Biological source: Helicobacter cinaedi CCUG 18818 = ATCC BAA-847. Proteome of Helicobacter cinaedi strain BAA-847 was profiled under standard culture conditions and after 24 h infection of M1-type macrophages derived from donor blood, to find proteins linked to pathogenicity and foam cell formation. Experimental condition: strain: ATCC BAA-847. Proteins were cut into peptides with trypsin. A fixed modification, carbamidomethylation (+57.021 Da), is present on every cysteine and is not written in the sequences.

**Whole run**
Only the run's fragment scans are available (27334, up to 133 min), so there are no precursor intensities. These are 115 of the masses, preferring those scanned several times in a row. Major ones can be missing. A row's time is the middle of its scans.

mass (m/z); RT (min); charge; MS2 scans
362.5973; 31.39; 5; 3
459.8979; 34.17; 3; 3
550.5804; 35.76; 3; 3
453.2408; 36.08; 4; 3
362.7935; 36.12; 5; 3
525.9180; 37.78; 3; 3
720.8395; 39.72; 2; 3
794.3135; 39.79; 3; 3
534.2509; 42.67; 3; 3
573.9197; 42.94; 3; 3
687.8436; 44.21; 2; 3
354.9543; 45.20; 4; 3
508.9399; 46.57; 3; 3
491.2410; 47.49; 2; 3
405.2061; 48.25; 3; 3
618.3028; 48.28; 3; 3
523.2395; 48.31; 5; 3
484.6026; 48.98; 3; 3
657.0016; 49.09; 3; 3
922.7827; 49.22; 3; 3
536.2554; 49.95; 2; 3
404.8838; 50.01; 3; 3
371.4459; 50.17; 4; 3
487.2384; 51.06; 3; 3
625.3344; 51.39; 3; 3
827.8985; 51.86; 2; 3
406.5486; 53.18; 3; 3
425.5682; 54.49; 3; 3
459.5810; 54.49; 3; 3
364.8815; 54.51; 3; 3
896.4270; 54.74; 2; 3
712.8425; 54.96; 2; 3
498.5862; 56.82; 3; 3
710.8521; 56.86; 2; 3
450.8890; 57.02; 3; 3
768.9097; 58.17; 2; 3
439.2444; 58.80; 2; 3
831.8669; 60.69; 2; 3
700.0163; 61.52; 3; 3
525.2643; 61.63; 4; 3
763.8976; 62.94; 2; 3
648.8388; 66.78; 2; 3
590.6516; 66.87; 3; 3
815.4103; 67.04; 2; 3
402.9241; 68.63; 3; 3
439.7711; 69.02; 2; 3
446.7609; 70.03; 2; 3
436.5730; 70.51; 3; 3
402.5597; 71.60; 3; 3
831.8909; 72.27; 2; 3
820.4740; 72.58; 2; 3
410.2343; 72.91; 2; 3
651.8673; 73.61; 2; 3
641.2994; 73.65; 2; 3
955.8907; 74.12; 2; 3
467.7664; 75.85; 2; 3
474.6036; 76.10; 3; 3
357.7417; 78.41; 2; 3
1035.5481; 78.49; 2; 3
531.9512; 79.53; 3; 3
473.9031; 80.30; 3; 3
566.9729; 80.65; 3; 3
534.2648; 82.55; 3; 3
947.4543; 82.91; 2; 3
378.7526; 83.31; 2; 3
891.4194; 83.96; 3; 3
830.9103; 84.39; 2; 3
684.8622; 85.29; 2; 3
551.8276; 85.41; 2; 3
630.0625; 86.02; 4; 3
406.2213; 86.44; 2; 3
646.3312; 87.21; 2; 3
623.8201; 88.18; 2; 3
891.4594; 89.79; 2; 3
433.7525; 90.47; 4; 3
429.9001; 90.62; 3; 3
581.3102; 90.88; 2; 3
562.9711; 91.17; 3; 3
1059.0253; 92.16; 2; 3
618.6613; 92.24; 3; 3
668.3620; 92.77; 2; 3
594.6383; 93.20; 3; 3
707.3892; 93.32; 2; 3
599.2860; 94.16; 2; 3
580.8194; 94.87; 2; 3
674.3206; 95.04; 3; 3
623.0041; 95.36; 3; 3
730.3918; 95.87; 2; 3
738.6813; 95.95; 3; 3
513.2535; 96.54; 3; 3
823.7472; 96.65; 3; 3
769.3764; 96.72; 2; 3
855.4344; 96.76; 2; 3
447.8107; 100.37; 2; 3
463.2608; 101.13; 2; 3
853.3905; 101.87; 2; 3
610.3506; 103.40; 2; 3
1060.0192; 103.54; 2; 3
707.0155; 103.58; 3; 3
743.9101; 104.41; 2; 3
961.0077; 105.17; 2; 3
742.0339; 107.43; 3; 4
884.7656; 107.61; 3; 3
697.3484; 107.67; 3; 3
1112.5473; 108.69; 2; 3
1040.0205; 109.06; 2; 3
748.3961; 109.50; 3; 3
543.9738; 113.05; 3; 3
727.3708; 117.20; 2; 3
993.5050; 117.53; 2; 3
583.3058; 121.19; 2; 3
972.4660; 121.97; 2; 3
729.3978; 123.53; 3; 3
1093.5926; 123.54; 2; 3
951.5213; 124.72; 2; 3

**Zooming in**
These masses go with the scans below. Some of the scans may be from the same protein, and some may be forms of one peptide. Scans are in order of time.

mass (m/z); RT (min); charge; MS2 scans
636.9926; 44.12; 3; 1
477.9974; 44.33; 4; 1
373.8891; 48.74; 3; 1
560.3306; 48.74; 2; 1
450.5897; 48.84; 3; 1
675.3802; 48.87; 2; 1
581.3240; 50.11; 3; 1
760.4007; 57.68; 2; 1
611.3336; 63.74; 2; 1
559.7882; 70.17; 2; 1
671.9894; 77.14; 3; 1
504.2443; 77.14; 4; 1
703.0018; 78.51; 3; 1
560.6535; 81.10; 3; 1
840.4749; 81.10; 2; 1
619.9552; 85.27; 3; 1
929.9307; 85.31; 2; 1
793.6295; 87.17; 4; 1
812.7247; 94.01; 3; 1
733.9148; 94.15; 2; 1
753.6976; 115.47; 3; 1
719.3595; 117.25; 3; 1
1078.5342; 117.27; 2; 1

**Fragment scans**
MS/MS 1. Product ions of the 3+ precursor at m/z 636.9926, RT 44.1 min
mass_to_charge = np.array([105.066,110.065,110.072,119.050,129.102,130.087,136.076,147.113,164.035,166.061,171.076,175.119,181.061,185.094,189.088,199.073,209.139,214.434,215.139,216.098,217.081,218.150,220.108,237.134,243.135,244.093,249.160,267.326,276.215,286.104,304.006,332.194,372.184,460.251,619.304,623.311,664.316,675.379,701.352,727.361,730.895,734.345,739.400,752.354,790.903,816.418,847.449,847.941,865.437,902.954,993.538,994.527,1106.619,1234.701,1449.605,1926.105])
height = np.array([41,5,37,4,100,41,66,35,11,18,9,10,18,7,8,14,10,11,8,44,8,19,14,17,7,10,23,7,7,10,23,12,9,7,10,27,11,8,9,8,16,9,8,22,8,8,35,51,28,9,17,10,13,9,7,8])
Rank 1: SQSEQDKLKLEYQNAK
Est. probability: 0.99
Assigned peaks: 129.102 = y1-H2O; 130.087 = y1-NH3; 136.076 = immonium Y; 147.113 = y1; 189.088 = int. SE-CO; 199.073 = b2-NH3; 215.139 = int. LE-CO; 216.098 = b2; 217.081 = int. SE; 218.150 = y2; 243.135 = int. LE; 244.093 = int. QD; 286.104 = b3-NH3; 332.194 = y3; 460.251 = y4; 623.311 = y5; 675.379 = y11++; 730.895 = y12-NH3++; 734.345 = y6-H2O; 739.400 = y12++; 752.354 = y6; 847.449 = y14++; 865.437 = y7; 902.954 = y15-NH3++; 993.538 = y8; 1106.619 = y9; 1234.701 = y10

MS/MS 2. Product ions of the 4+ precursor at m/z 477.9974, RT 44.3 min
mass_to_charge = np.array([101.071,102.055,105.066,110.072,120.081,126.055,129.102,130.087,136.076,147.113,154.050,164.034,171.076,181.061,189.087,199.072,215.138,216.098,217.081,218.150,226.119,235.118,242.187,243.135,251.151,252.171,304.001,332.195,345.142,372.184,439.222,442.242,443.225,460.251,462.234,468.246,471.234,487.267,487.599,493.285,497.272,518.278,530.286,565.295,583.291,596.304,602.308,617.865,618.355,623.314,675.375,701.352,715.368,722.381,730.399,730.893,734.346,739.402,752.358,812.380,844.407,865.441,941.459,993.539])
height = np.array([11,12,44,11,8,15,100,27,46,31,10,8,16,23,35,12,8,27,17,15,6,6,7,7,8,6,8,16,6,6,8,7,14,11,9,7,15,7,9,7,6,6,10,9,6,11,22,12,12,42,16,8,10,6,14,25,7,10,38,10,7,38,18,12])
The same neutral mass as scan 1, in a different charge state and at about the same time. Shared peaks include that scan's y3, y4, y5, y6, y7, y8, y11++ and y12++.
Rank 1: SQSEQDKLKLEYQNAK
Est. probability: 0.99
Assigned peaks: 101.071 = immonium Q; 102.055 = immonium E; 129.102 = y1-H2O; 130.087 = y1-NH3; 136.076 = immonium Y; 147.113 = y1; 189.087 = int. SE-CO; 199.072 = b2-NH3; 215.138 = int. LE-CO; 216.098 = b2; 217.081 = int. SE; 218.150 = y2; 242.187 = int. KL; 243.135 = int. LE; 332.195 = y3; 345.142 = int. QSE; 442.242 = y4-H2O; 443.225 = y4-NH3; 460.251 = y4; 497.272 = y8++; 565.295 = y14+++; 617.865 = y10++; 623.314 = y5; 675.375 = y11++; 730.399 = y12-H2O++; 730.893 = y12-NH3++; 734.346 = y6-H2O; 739.402 = y12++; 752.358 = y6; 865.441 = y7; 993.539 = y8
Probable co-eluting peptide: NKLHPEYLYEK [z=3] - 439.222 = y3; 493.285 = b4; 715.368 = y5; 844.407 = y6; 941.459 = y7

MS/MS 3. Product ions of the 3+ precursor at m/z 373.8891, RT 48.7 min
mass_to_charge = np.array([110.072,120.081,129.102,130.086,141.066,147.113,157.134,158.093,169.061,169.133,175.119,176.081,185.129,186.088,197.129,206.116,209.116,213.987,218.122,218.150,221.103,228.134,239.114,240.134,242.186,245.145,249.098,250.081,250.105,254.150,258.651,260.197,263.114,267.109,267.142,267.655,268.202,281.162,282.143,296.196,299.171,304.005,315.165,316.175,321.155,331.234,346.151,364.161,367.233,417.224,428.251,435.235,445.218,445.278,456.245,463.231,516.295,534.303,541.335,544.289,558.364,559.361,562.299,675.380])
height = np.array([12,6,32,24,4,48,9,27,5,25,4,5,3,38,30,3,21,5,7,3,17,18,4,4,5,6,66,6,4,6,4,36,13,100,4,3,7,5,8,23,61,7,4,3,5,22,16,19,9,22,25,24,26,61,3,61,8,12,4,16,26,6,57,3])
Rank 1: EHPVVINAIK
Est. probability: 0.99
Assigned peaks: 110.072 = immonium H; 129.102 = y1-H2O; 130.086 = y1-NH3; 147.113 = y1; 157.134 = int. AI-CO; 158.093 = int. NA-CO; 169.133 = int. PV-CO; 185.129 = int. AI; 186.088 = int. NA; 197.129 = int. PV; 228.134 = int. IN; 239.114 = a2; 242.186 = y2-H2O; 249.098 = b2-H2O; 260.197 = y2; 267.109 = b2; 296.196 = int. PVV; 299.171 = int. INA; 331.234 = y3; 346.151 = b3-H2O; 364.161 = b3; 428.251 = y4-NH3; 435.235 = a4; 445.218 = b4-H2O; 445.278 = y4; 463.231 = b4; 534.303 = a5; 541.335 = y5-NH3; 544.289 = b5-H2O; 558.364 = y5; 562.299 = b5; 675.380 = b6

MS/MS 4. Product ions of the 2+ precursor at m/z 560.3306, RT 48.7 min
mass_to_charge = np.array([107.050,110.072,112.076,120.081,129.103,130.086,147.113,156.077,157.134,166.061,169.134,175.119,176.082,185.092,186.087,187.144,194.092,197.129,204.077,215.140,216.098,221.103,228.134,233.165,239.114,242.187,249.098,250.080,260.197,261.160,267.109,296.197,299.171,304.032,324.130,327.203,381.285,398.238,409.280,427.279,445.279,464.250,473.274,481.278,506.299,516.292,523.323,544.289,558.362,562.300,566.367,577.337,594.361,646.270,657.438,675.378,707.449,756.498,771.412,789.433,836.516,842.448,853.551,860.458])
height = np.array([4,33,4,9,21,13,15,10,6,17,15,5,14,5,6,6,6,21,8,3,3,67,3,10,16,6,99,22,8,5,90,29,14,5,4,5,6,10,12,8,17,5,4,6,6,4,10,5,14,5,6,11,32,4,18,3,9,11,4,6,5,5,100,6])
Same neutral mass as scan 3, at another charge and at about the same time. The peaks in common include scan 3's b2, b5, b6, y1, y2, y4 and y5.
Rank 1: EHPVVINAIK
Est. probability: 0.99
Assigned peaks: 110.072 = immonium H; 129.103 = y1-H2O; 130.086 = y1-NH3; 147.113 = y1; 169.134 = int. PV-CO; 186.087 = int. NA; 197.129 = int. PV; 228.134 = int. IN; 239.114 = a2; 242.187 = y2-H2O; 249.098 = b2-H2O; 260.197 = y2; 267.109 = b2; 296.197 = int. PVV; 299.171 = int. INA; 327.203 = int. VIN; 398.238 = int. VINA; 409.280 = int. PVVI; 427.279 = y8++; 445.279 = y4; 523.323 = int. PVVIN; 544.289 = b5-H2O; 558.362 = y5; 562.300 = b5; 594.361 = int. PVVINA; 675.378 = b6; 756.498 = y7; 771.412 = b7-H2O; 789.433 = b7; 836.516 = y8-NH3; 842.448 = b8-H2O; 853.551 = y8; 860.458 = b8

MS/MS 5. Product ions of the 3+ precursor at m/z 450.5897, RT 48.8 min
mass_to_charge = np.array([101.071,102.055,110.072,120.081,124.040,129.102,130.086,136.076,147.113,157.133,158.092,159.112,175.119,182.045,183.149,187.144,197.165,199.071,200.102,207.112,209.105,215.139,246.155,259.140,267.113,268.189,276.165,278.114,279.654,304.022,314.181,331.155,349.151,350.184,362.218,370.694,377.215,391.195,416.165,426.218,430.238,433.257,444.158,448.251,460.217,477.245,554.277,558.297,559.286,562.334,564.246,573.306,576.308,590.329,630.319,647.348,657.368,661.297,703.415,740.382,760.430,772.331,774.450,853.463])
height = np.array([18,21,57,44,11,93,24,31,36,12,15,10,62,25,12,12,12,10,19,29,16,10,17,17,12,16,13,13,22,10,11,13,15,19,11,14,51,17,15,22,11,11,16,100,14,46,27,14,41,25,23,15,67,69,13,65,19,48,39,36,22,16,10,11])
Rank 1: KANYILAQATTR
Est. probability: 0.99
Assigned peaks: 101.071 = immonium Q; 136.076 = immonium Y; 158.092 = y1-NH3; 175.119 = y1; 200.102 = int. AQ; 259.140 = y2-NH3; 276.165 = y2; 278.114 = int. NY; 279.654 = y5-H2O++; 314.181 = b3; 349.151 = int. ANY; 377.215 = y3; 391.195 = int. NYI; 430.238 = y4-H2O; 448.251 = y4; 460.217 = b4-NH3; 477.245 = b4; 558.297 = y5-H2O; 559.286 = y5-NH3; 562.334 = a5; 573.306 = b5-NH3; 576.308 = y5; 590.329 = b5; 630.319 = y6-NH3; 647.348 = y6; 703.415 = b6; 760.430 = y7; 774.450 = b7

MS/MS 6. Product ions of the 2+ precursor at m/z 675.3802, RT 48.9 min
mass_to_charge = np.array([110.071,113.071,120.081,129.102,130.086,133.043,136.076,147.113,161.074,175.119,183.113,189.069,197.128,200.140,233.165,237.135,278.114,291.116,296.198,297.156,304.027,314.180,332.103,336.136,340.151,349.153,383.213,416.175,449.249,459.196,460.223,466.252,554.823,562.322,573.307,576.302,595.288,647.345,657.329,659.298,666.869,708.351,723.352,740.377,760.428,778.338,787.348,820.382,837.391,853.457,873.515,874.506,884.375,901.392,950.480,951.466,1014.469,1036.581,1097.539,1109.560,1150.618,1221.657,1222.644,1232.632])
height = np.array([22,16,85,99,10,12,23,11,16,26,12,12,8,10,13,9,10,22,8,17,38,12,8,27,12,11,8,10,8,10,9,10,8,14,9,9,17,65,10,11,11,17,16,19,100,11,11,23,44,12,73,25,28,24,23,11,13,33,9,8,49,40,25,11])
Same neutral mass as scan 5, in a different charge state and at about the same time. Shared peaks include that scan's b3, y1, y5, y6 and y7.
Rank 1: KANYILAQATTR
Est. probability: 0.99
Assigned peaks: 136.076 = immonium Y; 175.119 = y1; 183.113 = b2-NH3; 200.140 = b2; 297.156 = b3-NH3; 314.180 = b3; 460.223 = b4-NH3; 573.307 = b5-NH3; 576.302 = y5; 647.345 = y6; 666.869 = precursor-NH3++; 760.428 = y7; 873.515 = y8; 1036.581 = y9; 1150.618 = y10; 1221.657 = y11

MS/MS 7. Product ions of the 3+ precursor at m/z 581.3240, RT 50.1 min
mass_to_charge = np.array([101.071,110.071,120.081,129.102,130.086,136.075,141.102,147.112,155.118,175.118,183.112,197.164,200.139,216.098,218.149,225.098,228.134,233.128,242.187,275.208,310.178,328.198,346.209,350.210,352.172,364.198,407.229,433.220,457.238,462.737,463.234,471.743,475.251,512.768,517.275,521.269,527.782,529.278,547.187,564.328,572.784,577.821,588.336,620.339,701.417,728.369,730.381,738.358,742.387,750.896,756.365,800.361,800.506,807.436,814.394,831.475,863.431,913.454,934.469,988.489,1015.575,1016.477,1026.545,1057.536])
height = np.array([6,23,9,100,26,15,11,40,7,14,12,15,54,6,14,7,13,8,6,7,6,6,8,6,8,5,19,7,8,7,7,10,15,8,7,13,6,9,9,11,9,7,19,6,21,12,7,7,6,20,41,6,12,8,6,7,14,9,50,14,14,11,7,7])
Rank 1: KIFNSHSQVIIEQAK
Est. probability: 0.99
Assigned peaks: 101.071 = immonium Q; 110.071 = immonium H; 120.081 = immonium F; 129.102 = y1-H2O; 130.086 = y1-NH3; 147.112 = y1; 200.139 = y2-H2O; 218.149 = y2; 242.187 = b2; 328.198 = y3-H2O; 346.209 = y3; 364.198 = b6++; 457.238 = y4-H2O; 462.737 = b8-H2O++; 463.234 = b8-NH3++; 471.743 = b8++; 475.251 = y4; 512.768 = b9-NH3++; 577.821 = b10++; 588.336 = y5; 620.339 = y11++; 701.417 = y6; 742.387 = y13-NH3++; 750.896 = y13++; 807.436 = y14++; 1015.575 = y9
Probable co-eluting peptide: EFRPPEPYK [z=2] - 310.178 = y2; 407.229 = y3; 433.220 = b3; 730.381 = y6; 756.365 = b6; 1016.477 = b8

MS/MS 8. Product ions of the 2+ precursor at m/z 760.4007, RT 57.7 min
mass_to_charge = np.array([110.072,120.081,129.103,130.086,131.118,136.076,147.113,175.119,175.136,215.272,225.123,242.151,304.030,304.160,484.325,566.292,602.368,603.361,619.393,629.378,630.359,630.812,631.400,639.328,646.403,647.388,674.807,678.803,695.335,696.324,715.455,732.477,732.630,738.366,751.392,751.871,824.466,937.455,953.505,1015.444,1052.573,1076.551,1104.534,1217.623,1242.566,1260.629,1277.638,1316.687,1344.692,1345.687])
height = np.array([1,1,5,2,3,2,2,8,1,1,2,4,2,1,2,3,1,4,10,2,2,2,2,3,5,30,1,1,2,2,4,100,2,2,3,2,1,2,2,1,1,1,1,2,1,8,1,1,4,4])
Rank 1: IQPSRIEEVYER isolated at M+1
Est. probability: 0.99
Assigned peaks: 136.076 = immonium Y; 175.119 = y1; 225.123 = b2-NH3; 242.151 = b2; 304.160 = y2; 566.292 = y4; 630.812 = y10-NH3++; 639.328 = y10++; 695.335 = y5; 751.392 = precursor-NH3++; 824.466 = b7; 937.455 = y7; 953.505 = b8; 1052.573 = b9; 1076.551 = y8-NH3; 1260.629 = y10-NH3; 1277.638 = y10; 1316.687 = a11; 1344.692 = b11; 1345.687 = b11 iso1

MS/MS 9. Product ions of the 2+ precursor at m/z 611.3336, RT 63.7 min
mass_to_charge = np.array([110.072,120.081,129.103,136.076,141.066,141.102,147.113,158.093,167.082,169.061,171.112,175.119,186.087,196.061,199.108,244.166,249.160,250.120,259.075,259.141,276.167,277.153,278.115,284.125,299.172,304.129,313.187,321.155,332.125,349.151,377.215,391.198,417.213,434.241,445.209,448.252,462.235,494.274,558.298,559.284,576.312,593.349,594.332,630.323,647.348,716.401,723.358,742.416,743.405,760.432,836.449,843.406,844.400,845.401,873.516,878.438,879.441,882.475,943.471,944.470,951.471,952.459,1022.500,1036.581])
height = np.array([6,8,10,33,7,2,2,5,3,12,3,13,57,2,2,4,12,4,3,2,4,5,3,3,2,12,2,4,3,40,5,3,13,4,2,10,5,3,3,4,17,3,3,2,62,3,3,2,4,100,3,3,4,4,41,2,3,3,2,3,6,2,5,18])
Relative to scan 6, this peptide measures about 128.09 Da lighter. The peaks in common include scan 6's y1, y5, y6, y7, y8 and y9. Moved by the same mass: scan 6's b3 to 186.087 (b2 here).
Rank 1: ANYILAQATTR
Est. probability: 0.99
Assigned peaks: 136.076 = immonium Y; 158.093 = a2; 169.061 = b2-NH3; 175.119 = y1; 186.087 = b2; 249.160 = int. YI-CO; 250.120 = int. NY-CO; 259.141 = y2-NH3; 276.167 = y2; 277.153 = int. YI; 278.115 = int. NY; 313.187 = int. LAQ; 321.155 = a3; 332.125 = b3-NH3; 349.151 = b3; 377.215 = y3; 391.198 = int. NYI; 434.241 = a4; 445.209 = b4-NH3; 448.252 = y4; 462.235 = b4; 558.298 = b5-NH3; 559.284 = y5-NH3; 576.312 = y5; 630.323 = y6-NH3; 647.348 = y6; 742.416 = y7-H2O; 743.405 = y7-NH3; 760.432 = y7; 873.516 = y8; 1036.581 = y9

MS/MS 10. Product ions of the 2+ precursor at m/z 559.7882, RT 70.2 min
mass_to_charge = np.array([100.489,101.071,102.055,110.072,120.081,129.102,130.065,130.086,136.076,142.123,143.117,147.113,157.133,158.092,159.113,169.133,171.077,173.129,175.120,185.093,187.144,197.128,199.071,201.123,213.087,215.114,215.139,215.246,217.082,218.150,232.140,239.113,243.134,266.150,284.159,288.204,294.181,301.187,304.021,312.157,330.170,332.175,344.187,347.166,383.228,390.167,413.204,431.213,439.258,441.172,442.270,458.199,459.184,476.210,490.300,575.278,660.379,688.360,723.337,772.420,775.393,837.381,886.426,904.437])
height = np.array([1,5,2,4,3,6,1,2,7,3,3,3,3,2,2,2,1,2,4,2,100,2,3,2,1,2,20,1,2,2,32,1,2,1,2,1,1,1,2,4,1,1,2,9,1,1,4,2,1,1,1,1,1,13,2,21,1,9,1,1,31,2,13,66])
Rank 1: TIESLVEDGR
Est. probability: 0.99
Assigned peaks: 102.055 = immonium E; 158.092 = y1-NH3; 173.129 = int. SL-CO; 175.120 = y1; 187.144 = a2; 197.128 = b2-H2O; 199.071 = int. ES-H2O; 201.123 = int. SL; 215.114 = y2-NH3; 215.139 = b2; 217.082 = int. ES; 232.140 = y2; 243.134 = int. IE; 347.166 = y3; 413.204 = b4-H2O; 431.213 = b4; 458.199 = y4-H2O; 459.184 = y4-NH3; 476.210 = y4; 575.278 = y5; 688.360 = y6; 775.393 = y7; 886.426 = y8-H2O; 904.437 = y8

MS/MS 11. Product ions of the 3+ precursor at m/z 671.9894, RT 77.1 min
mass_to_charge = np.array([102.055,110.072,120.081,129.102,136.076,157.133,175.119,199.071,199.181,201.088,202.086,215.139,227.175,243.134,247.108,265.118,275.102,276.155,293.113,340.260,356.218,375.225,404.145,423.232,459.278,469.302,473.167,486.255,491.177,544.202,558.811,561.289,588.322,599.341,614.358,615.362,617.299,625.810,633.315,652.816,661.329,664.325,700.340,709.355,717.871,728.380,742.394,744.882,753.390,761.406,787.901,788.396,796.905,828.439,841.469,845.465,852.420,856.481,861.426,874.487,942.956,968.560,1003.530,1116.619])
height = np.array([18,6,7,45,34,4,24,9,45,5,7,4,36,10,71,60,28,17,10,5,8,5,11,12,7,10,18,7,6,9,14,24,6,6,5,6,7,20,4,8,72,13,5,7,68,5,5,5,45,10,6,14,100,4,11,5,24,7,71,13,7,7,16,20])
Rank 1: EYESALAEFEKEEQRR
Est. probability: 0.99
Assigned peaks: 102.055 = a1; 120.081 = immonium F; 136.076 = immonium Y; 175.119 = y1; 201.088 = int. AE; 265.118 = a2; 275.102 = b2-H2O; 293.113 = b2; 404.145 = b3-H2O; 423.232 = y6++; 459.278 = y3; 491.177 = b4-H2O; 561.289 = y8++; 588.322 = y4; 617.299 = y9-NH3++; 625.810 = y9++; 652.816 = y10-NH3++; 661.329 = y10++; 700.340 = y5-NH3; 709.355 = y11-NH3++; 717.871 = y11++; 744.882 = y12-NH3++; 753.390 = y12++; 787.901 = y13-H2O++; 788.396 = y13-NH3++; 796.905 = y13++; 828.439 = y6-NH3; 845.465 = y6; 852.420 = y14-H2O++; 861.426 = y14++; 942.956 = y15++

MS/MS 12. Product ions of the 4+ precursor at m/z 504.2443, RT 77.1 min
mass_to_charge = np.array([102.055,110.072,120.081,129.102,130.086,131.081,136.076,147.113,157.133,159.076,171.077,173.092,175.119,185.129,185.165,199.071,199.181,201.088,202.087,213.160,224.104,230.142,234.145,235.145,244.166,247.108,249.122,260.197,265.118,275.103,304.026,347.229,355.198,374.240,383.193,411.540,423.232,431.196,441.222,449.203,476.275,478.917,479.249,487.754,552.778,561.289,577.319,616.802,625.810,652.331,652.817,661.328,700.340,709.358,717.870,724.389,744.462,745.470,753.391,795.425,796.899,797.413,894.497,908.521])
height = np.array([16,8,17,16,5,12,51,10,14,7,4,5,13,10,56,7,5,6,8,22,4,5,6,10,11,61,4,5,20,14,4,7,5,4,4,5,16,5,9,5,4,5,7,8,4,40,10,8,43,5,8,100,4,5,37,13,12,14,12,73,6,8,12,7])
Same neutral mass as scan 11, in a different charge state and at about the same time. Shared peaks include scan 11's y1, y6++, y8++, y9++, y10++, y11++, y12++ and y13++.
Rank 1: EYESALAEFEKEEQRR
Est. probability: 0.99
Assigned peaks: 102.055 = a1; 120.081 = immonium F; 131.081 = int. SA-CO; 136.076 = immonium Y; 157.133 = int. AL-CO; 159.076 = int. SA; 173.092 = int. AE-CO; 175.119 = y1; 185.129 = int. AL; 201.088 = int. AE; 230.142 = y3++; 265.118 = a2; 275.103 = b2-H2O; 423.232 = y6++; 441.222 = y10+++; 478.917 = y11+++; 479.249 = y11+++ iso1; 487.754 = y7++; 552.778 = y8-NH3++; 561.289 = y8++; 616.802 = y9-H2O++; 625.810 = y9++; 652.817 = y10-NH3++; 661.328 = y10++; 700.340 = y5-NH3; 709.358 = y11-NH3++; 717.870 = y11++; 753.391 = y12++; 796.899 = y13++
Probable co-eluting peptide: IVAFTELSK [z=2] - 147.113 = y1; 213.160 = b2; 234.145 = y2; 347.229 = y3; 476.275 = y4; 577.319 = y5; 724.389 = y6; 795.425 = y7; 894.497 = y8

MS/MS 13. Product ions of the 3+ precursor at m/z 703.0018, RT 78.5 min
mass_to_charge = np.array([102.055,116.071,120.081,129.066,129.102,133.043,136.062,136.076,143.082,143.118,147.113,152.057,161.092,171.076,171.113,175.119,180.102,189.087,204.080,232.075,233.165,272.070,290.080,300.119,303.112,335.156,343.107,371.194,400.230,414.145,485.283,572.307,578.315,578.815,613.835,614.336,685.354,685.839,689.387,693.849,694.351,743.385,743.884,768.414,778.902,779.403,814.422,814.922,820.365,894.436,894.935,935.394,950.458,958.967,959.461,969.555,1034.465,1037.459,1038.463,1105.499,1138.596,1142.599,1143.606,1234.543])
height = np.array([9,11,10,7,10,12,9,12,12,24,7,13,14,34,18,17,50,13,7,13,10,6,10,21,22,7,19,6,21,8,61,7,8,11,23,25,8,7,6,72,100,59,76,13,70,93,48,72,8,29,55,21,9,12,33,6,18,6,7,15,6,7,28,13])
Rank 1: STECAAVCAADALSAARPGAR isolated at M+2
Est. probability: 0.99
Assigned peaks: 102.055 = immonium E; 133.043 = immonium C(cam); 161.092 = a2; 171.076 = b2-H2O; 175.119 = y1; 189.087 = b2; 300.119 = b3-H2O; 303.112 = int. CAA; 371.194 = int. ADAL; 400.230 = y4; 485.283 = y10++; 578.315 = y12++; 578.815 = y12++ iso1; 613.835 = y13++; 614.336 = y13++ iso1; 693.849 = y14++; 694.351 = y14++ iso1; 743.385 = y15++; 743.884 = y15++ iso1; 768.414 = y8-NH3; 778.902 = y16++; 779.403 = y16++ iso1; 814.422 = y17++; 814.922 = y17++ iso1; 894.436 = y18++; 894.935 = y18++ iso1; 969.555 = y10; 1138.596 = y12-NH3

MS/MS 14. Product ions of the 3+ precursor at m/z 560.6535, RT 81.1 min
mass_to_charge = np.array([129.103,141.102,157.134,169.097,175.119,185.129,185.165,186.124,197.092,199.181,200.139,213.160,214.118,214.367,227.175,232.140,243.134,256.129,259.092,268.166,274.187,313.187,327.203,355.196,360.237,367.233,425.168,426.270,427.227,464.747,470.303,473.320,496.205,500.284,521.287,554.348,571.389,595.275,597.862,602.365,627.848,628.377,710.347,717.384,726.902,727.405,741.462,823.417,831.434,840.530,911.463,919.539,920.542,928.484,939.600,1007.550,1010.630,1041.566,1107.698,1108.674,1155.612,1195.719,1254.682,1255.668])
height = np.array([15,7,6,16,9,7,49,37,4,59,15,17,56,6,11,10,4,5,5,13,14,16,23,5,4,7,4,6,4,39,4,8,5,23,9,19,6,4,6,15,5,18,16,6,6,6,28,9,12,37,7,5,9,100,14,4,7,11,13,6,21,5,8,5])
Rank 1: LVNVVNLPNDELKGR
Est. probability: 0.99
Assigned peaks: 175.119 = y1; 185.165 = a2; 213.160 = b2; 232.140 = y2; 313.187 = int. VNV; 327.203 = b3; 360.237 = y3; 426.270 = b4; 427.227 = int. NVVN; 464.747 = y8++; 473.320 = y4; 521.287 = y9++; 602.365 = y5; 627.848 = y11++; 717.384 = y6; 831.434 = y7; 911.463 = y8-NH3; 928.484 = y8; 1041.566 = y9; 1155.612 = y10; 1254.682 = y11
Probable co-eluting peptide: LIEESPAVVLKPEVR [z=3] - 227.175 = b2; 274.187 = y2; 500.284 = y4; 628.377 = y5; 741.462 = y6; 840.530 = y7; 939.600 = y8; 1010.630 = y9

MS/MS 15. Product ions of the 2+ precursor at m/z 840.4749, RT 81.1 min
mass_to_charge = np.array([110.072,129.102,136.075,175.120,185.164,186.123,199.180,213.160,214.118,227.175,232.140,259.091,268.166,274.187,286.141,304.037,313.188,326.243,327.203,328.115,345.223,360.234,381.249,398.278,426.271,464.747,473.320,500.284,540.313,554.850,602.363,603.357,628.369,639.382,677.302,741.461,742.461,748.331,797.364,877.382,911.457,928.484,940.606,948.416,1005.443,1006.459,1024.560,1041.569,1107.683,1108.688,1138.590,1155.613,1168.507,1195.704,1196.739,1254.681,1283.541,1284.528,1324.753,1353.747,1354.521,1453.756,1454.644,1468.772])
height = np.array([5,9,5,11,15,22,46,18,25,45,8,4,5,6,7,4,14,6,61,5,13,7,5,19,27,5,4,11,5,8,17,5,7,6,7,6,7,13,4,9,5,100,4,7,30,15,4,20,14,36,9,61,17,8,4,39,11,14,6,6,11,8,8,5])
The same neutral mass as scan 14, at another charge and at about the same time. The peaks in common include scan 14's y3, y4, y5, y8, y8++, y9, y10 and y11.
Rank 1: LVNVVNLPNDELKGR
Est. probability: 0.99
Assigned peaks: 175.120 = y1; 185.164 = a2; 186.123 = int. KG; 213.160 = b2; 214.118 = int. VN; 232.140 = y2; 313.188 = int. VNV; 327.203 = b3; 360.234 = y3; 398.278 = a4; 426.271 = b4; 464.747 = y8++; 473.320 = y4; 602.363 = y5; 639.382 = b6; 911.457 = y8-NH3; 928.484 = y8; 1041.569 = y9; 1138.590 = y10-NH3; 1155.613 = y10; 1254.681 = y11; 1353.747 = y12
Probable co-eluting peptide: LIVADYGAEACGDAVR [z=2] - 227.175 = b2; 274.187 = y2; 326.243 = b3; 345.223 = y3; 677.302 = y6; 877.382 = y8; 948.416 = y9; 1005.443 = y10; 1168.507 = y11; 1283.541 = y12

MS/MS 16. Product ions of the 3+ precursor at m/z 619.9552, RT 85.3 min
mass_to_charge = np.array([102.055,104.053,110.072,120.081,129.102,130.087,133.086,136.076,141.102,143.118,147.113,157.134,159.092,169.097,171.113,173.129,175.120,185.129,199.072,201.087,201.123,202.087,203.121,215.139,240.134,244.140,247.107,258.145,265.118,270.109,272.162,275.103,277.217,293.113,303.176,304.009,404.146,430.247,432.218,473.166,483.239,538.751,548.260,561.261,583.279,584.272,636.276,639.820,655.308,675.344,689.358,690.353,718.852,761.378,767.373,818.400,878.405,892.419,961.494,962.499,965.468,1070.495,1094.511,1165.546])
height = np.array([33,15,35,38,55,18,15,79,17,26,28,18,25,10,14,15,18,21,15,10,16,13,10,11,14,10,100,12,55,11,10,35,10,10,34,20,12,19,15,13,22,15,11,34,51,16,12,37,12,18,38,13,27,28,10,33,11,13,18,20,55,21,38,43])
Against scan 11, this peptide measures about 156.10 Da lighter. Shared peaks include scan 11's b2 and y1. Shifted by that mass, divided by the ion's charge: that scan's y3 to 303.176 (y2 here), y4 to 432.218 (y3 here), y6 to 689.358 (y5 here), y8++ to 483.239 (y7++ here), y10++ to 583.279 (y9++ here).
Rank 1: EYESALAEFEKEEQR
Est. probability: 0.99
Assigned peaks: 102.055 = a1; 120.081 = immonium F; 136.076 = immonium Y; 157.134 = int. AL-CO; 175.120 = y1; 185.129 = int. AL; 201.087 = int. AE; 240.134 = int. EK-H2O; 258.145 = int. EK; 265.118 = a2; 272.162 = int. SAL; 275.103 = b2-H2O; 293.113 = b2; 303.176 = y2; 404.146 = b3-H2O; 432.218 = y3; 483.239 = y7++; 538.751 = y8-H2O++; 561.261 = y4; 583.279 = y9++; 639.820 = y10++; 675.344 = y11++; 689.358 = y5; 718.852 = y12++; 818.400 = y6; 965.468 = y7; 1094.511 = y8; 1165.546 = y9

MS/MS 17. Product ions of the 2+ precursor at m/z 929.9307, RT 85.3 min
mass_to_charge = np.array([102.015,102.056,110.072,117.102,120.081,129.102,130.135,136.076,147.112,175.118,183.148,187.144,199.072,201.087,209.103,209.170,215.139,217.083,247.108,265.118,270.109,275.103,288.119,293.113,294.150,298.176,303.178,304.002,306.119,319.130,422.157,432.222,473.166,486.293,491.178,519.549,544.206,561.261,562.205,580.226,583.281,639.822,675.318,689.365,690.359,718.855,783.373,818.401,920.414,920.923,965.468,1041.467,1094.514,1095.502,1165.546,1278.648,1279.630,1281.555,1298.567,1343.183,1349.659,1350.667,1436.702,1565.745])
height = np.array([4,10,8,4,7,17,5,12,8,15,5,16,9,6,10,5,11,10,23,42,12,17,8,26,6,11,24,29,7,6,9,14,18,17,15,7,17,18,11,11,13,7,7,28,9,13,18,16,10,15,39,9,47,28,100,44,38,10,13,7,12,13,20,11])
Rank 1: EYESALAEFEKEEQR isolated at M+1
Est. probability: 0.99
Assigned peaks: 102.056 = a1; 120.081 = immonium F; 136.076 = immonium Y; 175.118 = y1; 199.072 = int. ES-H2O; 201.087 = int. AE; 217.083 = int. ES; 265.118 = a2; 270.109 = int. ESA-H2O; 275.103 = b2-H2O; 288.119 = int. ESA; 293.113 = b2; 303.178 = y2; 422.157 = b3; 432.222 = y3; 491.178 = b4-H2O; 561.261 = y4; 562.205 = b5-H2O; 580.226 = b5; 583.281 = y9++; 639.822 = y10++; 689.365 = y5; 718.855 = y12++; 783.373 = y13++; 818.401 = y6; 920.414 = precursor-H2O++; 920.923 = precursor-NH3++; 965.468 = y7; 1094.514 = y8; 1165.546 = y9; 1278.648 = y10; 1349.659 = y11; 1350.667 = y11 iso1; 1436.702 = y12; 1565.745 = y13

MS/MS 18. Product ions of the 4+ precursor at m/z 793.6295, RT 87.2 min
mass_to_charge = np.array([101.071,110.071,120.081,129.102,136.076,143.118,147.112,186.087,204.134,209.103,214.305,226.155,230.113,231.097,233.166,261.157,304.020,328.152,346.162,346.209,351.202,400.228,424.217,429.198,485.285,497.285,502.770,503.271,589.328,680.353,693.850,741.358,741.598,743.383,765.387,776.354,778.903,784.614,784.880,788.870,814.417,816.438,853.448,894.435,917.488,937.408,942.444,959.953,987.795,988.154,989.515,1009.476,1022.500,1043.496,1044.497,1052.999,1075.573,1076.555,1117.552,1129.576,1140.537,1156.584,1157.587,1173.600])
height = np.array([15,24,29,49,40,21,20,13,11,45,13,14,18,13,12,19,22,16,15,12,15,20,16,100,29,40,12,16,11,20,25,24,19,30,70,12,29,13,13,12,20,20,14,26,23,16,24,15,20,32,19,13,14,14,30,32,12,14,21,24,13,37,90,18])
Rank 1: AHHGYEEIKSTECAAVCAADALSAARPGAR isolated at M+2
Est. probability: 0.90
Assigned peaks: 110.071 = immonium H; 136.076 = immonium Y; 209.103 = b2; 230.113 = int. SAA; 328.152 = b3-H2O; 346.162 = b3; 400.228 = y4; 485.285 = y10++; 693.850 = y14++; 743.383 = y15++; 778.903 = y16++; 788.870 = precursor-NH3++++; 814.417 = y17++; 894.435 = y18++; 937.408 = b8; 987.795 = y28+++; 1009.476 = y20++; 1044.497 = y21-NH3++; 1052.999 = y21++; 1173.600 = y23++

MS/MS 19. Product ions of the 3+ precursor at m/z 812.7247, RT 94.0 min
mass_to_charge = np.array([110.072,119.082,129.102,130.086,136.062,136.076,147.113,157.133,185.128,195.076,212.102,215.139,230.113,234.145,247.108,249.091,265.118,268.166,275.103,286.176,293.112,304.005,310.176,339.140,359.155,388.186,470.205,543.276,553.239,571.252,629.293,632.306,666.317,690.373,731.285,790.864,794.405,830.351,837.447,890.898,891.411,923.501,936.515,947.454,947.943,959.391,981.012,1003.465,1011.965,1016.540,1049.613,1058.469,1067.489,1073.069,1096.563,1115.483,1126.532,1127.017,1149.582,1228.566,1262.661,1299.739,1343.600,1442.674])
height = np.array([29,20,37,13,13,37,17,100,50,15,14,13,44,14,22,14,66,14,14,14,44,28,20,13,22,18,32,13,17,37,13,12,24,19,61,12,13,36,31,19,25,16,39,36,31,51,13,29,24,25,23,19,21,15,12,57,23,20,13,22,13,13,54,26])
Rank 1: ALTQELGGSHVDLGVEVCTCYK
Est. probability: 0.99
Assigned peaks: 110.072 = immonium H; 129.102 = y1-H2O; 130.086 = y1-NH3; 136.076 = immonium Y; 147.113 = y1; 157.133 = a2; 185.128 = b2; 212.102 = int. TQ-H2O; 215.139 = int. LT; 230.113 = int. TQ; 268.166 = b3-H2O; 286.176 = b3; 310.176 = y2; 339.140 = int. GGSH; 359.155 = int. TQE; 470.205 = y3; 543.276 = b5; 553.239 = y4-H2O; 571.252 = y4; 731.285 = y5; 830.351 = y6; 890.898 = y16++; 947.454 = y17++; 959.391 = y7; 1003.465 = y18-NH3++; 1011.965 = y18++; 1058.469 = y8; 1067.489 = y19-NH3++; 1115.483 = y9; 1126.532 = y20++; 1228.566 = y10; 1343.600 = y11; 1442.674 = y12

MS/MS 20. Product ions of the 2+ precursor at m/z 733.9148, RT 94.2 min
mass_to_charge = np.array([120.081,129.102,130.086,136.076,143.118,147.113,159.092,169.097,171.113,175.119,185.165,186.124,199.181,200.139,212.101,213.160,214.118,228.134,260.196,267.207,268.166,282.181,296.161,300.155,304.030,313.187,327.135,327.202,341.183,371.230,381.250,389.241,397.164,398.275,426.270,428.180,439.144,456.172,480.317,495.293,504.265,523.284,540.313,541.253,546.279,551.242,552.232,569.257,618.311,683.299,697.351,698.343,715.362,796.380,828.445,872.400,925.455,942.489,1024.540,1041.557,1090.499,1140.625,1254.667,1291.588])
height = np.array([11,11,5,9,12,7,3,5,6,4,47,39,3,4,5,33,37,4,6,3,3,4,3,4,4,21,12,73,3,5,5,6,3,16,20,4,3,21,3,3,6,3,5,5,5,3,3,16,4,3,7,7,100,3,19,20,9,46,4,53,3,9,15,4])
Against scan 15, the neutral mass is about 213.12 Da lighter. Recurring here: scan 15's b2, b3 and b4. Shifted by that mass: scan 15's y3 to 147.113 (y1 here), y4 to 260.196 (y2 here), y5 to 389.241 (y3 here), y8 to 715.362 (y6 here), y9 to 828.445 (y7 here).
Rank 1: LVNVVNLPNDELK
Est. probability: 0.99
Assigned peaks: 129.102 = y1-H2O; 130.086 = y1-NH3; 147.113 = y1; 185.165 = a2; 186.124 = int. VN-CO; 200.139 = int. NL-CO; 212.101 = int. PN; 213.160 = b2; 214.118 = int. VN; 228.134 = int. NL; 260.196 = y2; 313.187 = int. VNV; 327.202 = b3; 371.230 = y3-H2O; 389.241 = y3; 398.275 = a4; 426.270 = b4; 456.172 = int. PNDE; 504.265 = y4; 569.257 = int. PNDEL; 618.311 = y5; 697.351 = y6-H2O; 715.362 = y6; 828.445 = y7; 925.455 = y8-NH3; 942.489 = y8; 1041.557 = y9; 1140.625 = y10; 1254.667 = y11

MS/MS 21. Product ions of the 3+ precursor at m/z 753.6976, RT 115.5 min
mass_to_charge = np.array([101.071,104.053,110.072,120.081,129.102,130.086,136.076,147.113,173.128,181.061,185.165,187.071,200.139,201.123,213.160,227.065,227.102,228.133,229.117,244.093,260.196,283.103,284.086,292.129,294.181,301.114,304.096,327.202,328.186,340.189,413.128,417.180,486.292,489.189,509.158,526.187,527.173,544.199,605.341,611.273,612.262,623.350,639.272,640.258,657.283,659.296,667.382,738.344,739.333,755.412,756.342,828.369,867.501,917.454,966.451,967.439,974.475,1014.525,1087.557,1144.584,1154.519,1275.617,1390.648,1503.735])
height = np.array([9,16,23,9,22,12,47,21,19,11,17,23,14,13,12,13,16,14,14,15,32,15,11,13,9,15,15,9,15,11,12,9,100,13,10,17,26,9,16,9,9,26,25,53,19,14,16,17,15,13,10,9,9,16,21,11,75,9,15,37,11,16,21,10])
Rank 1: QDGENIVLDMGLGYMHPELK
Est. probability: 0.99
Assigned peaks: 101.071 = a1; 104.053 = immonium M; 110.072 = immonium H; 129.102 = y1-H2O; 130.086 = y1-NH3; 136.076 = immonium Y; 147.113 = y1; 185.165 = int. IV-CO; 187.071 = int. GE; 200.139 = int. NI-CO; 201.123 = int. LD-CO; 213.160 = int. IV; 227.065 = b2-NH3; 227.102 = int. PE; 228.133 = int. NI; 229.117 = int. LD; 244.093 = b2; 260.196 = y2; 283.103 = b3-H2O; 284.086 = b3-NH3; 301.114 = b3; 304.096 = int. DMG; 327.202 = int. NIV; 328.186 = int. VLD; 340.189 = int. PEL; 413.128 = b4-NH3; 417.180 = int. LDMG; 486.292 = y4; 489.189 = int. GYMH; 526.187 = b5-H2O; 527.173 = b5-NH3; 544.199 = b5; 605.341 = y5-H2O; 623.350 = y5; 639.272 = b6-H2O; 640.258 = b6-NH3; 657.283 = b6; 738.344 = b7-H2O; 917.454 = y7; 966.451 = b9-H2O; 967.439 = b9-NH3; 974.475 = y8; 1087.557 = y9; 1144.584 = y10; 1154.519 = b11-H2O; 1275.617 = y11; 1390.648 = y12; 1503.735 = y13

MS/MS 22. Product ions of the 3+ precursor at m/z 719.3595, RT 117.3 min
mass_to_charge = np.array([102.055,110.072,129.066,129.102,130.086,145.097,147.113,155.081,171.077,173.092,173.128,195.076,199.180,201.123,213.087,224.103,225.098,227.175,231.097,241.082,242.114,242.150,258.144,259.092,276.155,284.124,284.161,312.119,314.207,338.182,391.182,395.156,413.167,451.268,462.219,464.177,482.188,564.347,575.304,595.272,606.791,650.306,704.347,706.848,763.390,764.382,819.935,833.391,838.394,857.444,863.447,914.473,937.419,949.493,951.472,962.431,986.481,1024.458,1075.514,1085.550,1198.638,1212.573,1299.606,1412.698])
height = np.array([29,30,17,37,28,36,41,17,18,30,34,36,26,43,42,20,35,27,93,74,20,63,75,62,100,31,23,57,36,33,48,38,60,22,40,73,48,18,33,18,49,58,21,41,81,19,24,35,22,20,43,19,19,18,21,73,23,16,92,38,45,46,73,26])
Rank 1: EEATSILLSHLEEELADEK
Est. probability: 0.99
Assigned peaks: 102.055 = a1; 110.072 = immonium H; 129.102 = y1-H2O; 130.086 = y1-NH3; 145.097 = int. AT-CO; 147.113 = y1; 155.081 = int. AT-H2O; 173.092 = int. AT; 173.128 = int. SI-CO; 199.180 = int. IL-CO; 201.123 = int. SI; 225.098 = int. SH; 227.175 = int. IL; 231.097 = a2; 241.082 = b2-H2O; 258.144 = y2-H2O; 259.092 = b2; 276.155 = y2; 312.119 = b3-H2O; 314.207 = int. SIL; 338.182 = int. LSH; 391.182 = y3; 413.167 = b4-H2O; 451.268 = int. LLSH; 462.219 = y4; 575.304 = y5; 606.791 = y10++; 650.306 = y11++; 704.347 = y6; 706.848 = y12++; 763.390 = y13++; 819.935 = y14++; 833.391 = y7; 863.447 = y15++; 949.493 = y17++; 962.431 = y8; 1075.514 = y9; 1212.573 = y10; 1299.606 = y11; 1412.698 = y12

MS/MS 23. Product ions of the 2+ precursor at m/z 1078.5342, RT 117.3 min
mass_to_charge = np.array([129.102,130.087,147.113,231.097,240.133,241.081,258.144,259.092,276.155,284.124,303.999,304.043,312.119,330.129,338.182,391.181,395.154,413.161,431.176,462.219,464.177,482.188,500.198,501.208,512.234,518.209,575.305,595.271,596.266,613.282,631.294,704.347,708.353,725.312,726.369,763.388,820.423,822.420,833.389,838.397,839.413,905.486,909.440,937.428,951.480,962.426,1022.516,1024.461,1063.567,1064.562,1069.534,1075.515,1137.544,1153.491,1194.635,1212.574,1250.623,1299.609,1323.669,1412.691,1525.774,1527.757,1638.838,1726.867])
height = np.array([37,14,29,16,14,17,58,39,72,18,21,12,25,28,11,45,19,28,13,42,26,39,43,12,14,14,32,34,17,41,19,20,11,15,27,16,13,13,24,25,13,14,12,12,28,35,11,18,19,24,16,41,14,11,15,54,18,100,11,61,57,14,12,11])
Same neutral mass as scan 22, in a different charge state and at about the same time. Shared peaks include scan 22's y6, y7, y8, y9, y10, y11, y12 and y13++.
Rank 1: EEATSILLSHLEEELADEK
Est. probability: 0.99
Assigned peaks: 129.102 = y1-H2O; 130.087 = y1-NH3; 147.113 = y1; 231.097 = a2; 241.081 = b2-H2O; 258.144 = y2-H2O; 259.092 = b2; 276.155 = y2; 312.119 = b3-H2O; 330.129 = b3; 338.182 = int. LSH; 391.181 = y3; 431.176 = b4; 462.219 = y4; 500.198 = b5-H2O; 518.209 = b5; 575.305 = y5; 613.282 = b6-H2O; 631.294 = b6; 704.347 = y6; 726.369 = b7-H2O; 763.388 = y13++; 833.389 = y7; 962.426 = y8; 1069.534 = precursor-H2O++; 1075.515 = y9; 1194.635 = b11; 1212.574 = y10; 1299.609 = y11; 1323.669 = b12; 1412.691 = y12; 1525.774 = y13

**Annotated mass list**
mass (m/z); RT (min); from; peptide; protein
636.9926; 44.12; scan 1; SQSEQDKLKLEYQNAK; rny
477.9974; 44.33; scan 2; SQSEQDKLKLEYQNAK; rny
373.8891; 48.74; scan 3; EHPVVINAIK; rny
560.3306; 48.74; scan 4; EHPVVINAIK; rny
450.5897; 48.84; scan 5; KANYILAQATTR; rny
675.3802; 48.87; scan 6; KANYILAQATTR; rny
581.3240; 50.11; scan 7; KIFNSHSQVIIEQAK; rny
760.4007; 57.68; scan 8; IQPSRIEEVYER isolated at M+1; rny
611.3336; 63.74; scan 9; ANYILAQATTR; rny
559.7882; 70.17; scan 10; TIESLVEDGR; rny
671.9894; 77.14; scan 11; EYESALAEFEKEEQRR; rny
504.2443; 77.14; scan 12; EYESALAEFEKEEQRR; rny
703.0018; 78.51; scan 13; STECAAVCAADALSAARPGAR isolated at M+2; rny
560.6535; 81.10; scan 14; LVNVVNLPNDELKGR; rny
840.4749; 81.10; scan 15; LVNVVNLPNDELKGR; rny
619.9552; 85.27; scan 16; EYESALAEFEKEEQR; rny
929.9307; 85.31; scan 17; EYESALAEFEKEEQR isolated at M+1; rny
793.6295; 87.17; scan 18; AHHGYEEIKSTECAAVCAADALSAARPGAR isolated at M+2; rny
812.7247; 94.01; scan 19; ALTQELGGSHVDLGVEVCTCYK; rny
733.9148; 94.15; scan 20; LVNVVNLPNDELK; rny
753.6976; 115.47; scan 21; QDGENIVLDMGLGYMHPELK; rny
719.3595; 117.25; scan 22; EEATSILLSHLEEELADEK; rny
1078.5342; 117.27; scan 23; EEATSILLSHLEEELADEK; rny

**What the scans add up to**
- Scans 1, 2, 3, 4, 5, 6, 7, 8, 9, 10, 11, 12, 13, 14, 15, 16, 17, 18, 19, 20, 21, 22 and 23: 16 peptides of Ribonuclease Y (rny, A0AAI8ML21). These scans cover residues 26-40, 82-97, 125-140, 156-174, 192-203, 213-227, 272-293, 304-323 and 376-437 of its 523 residues.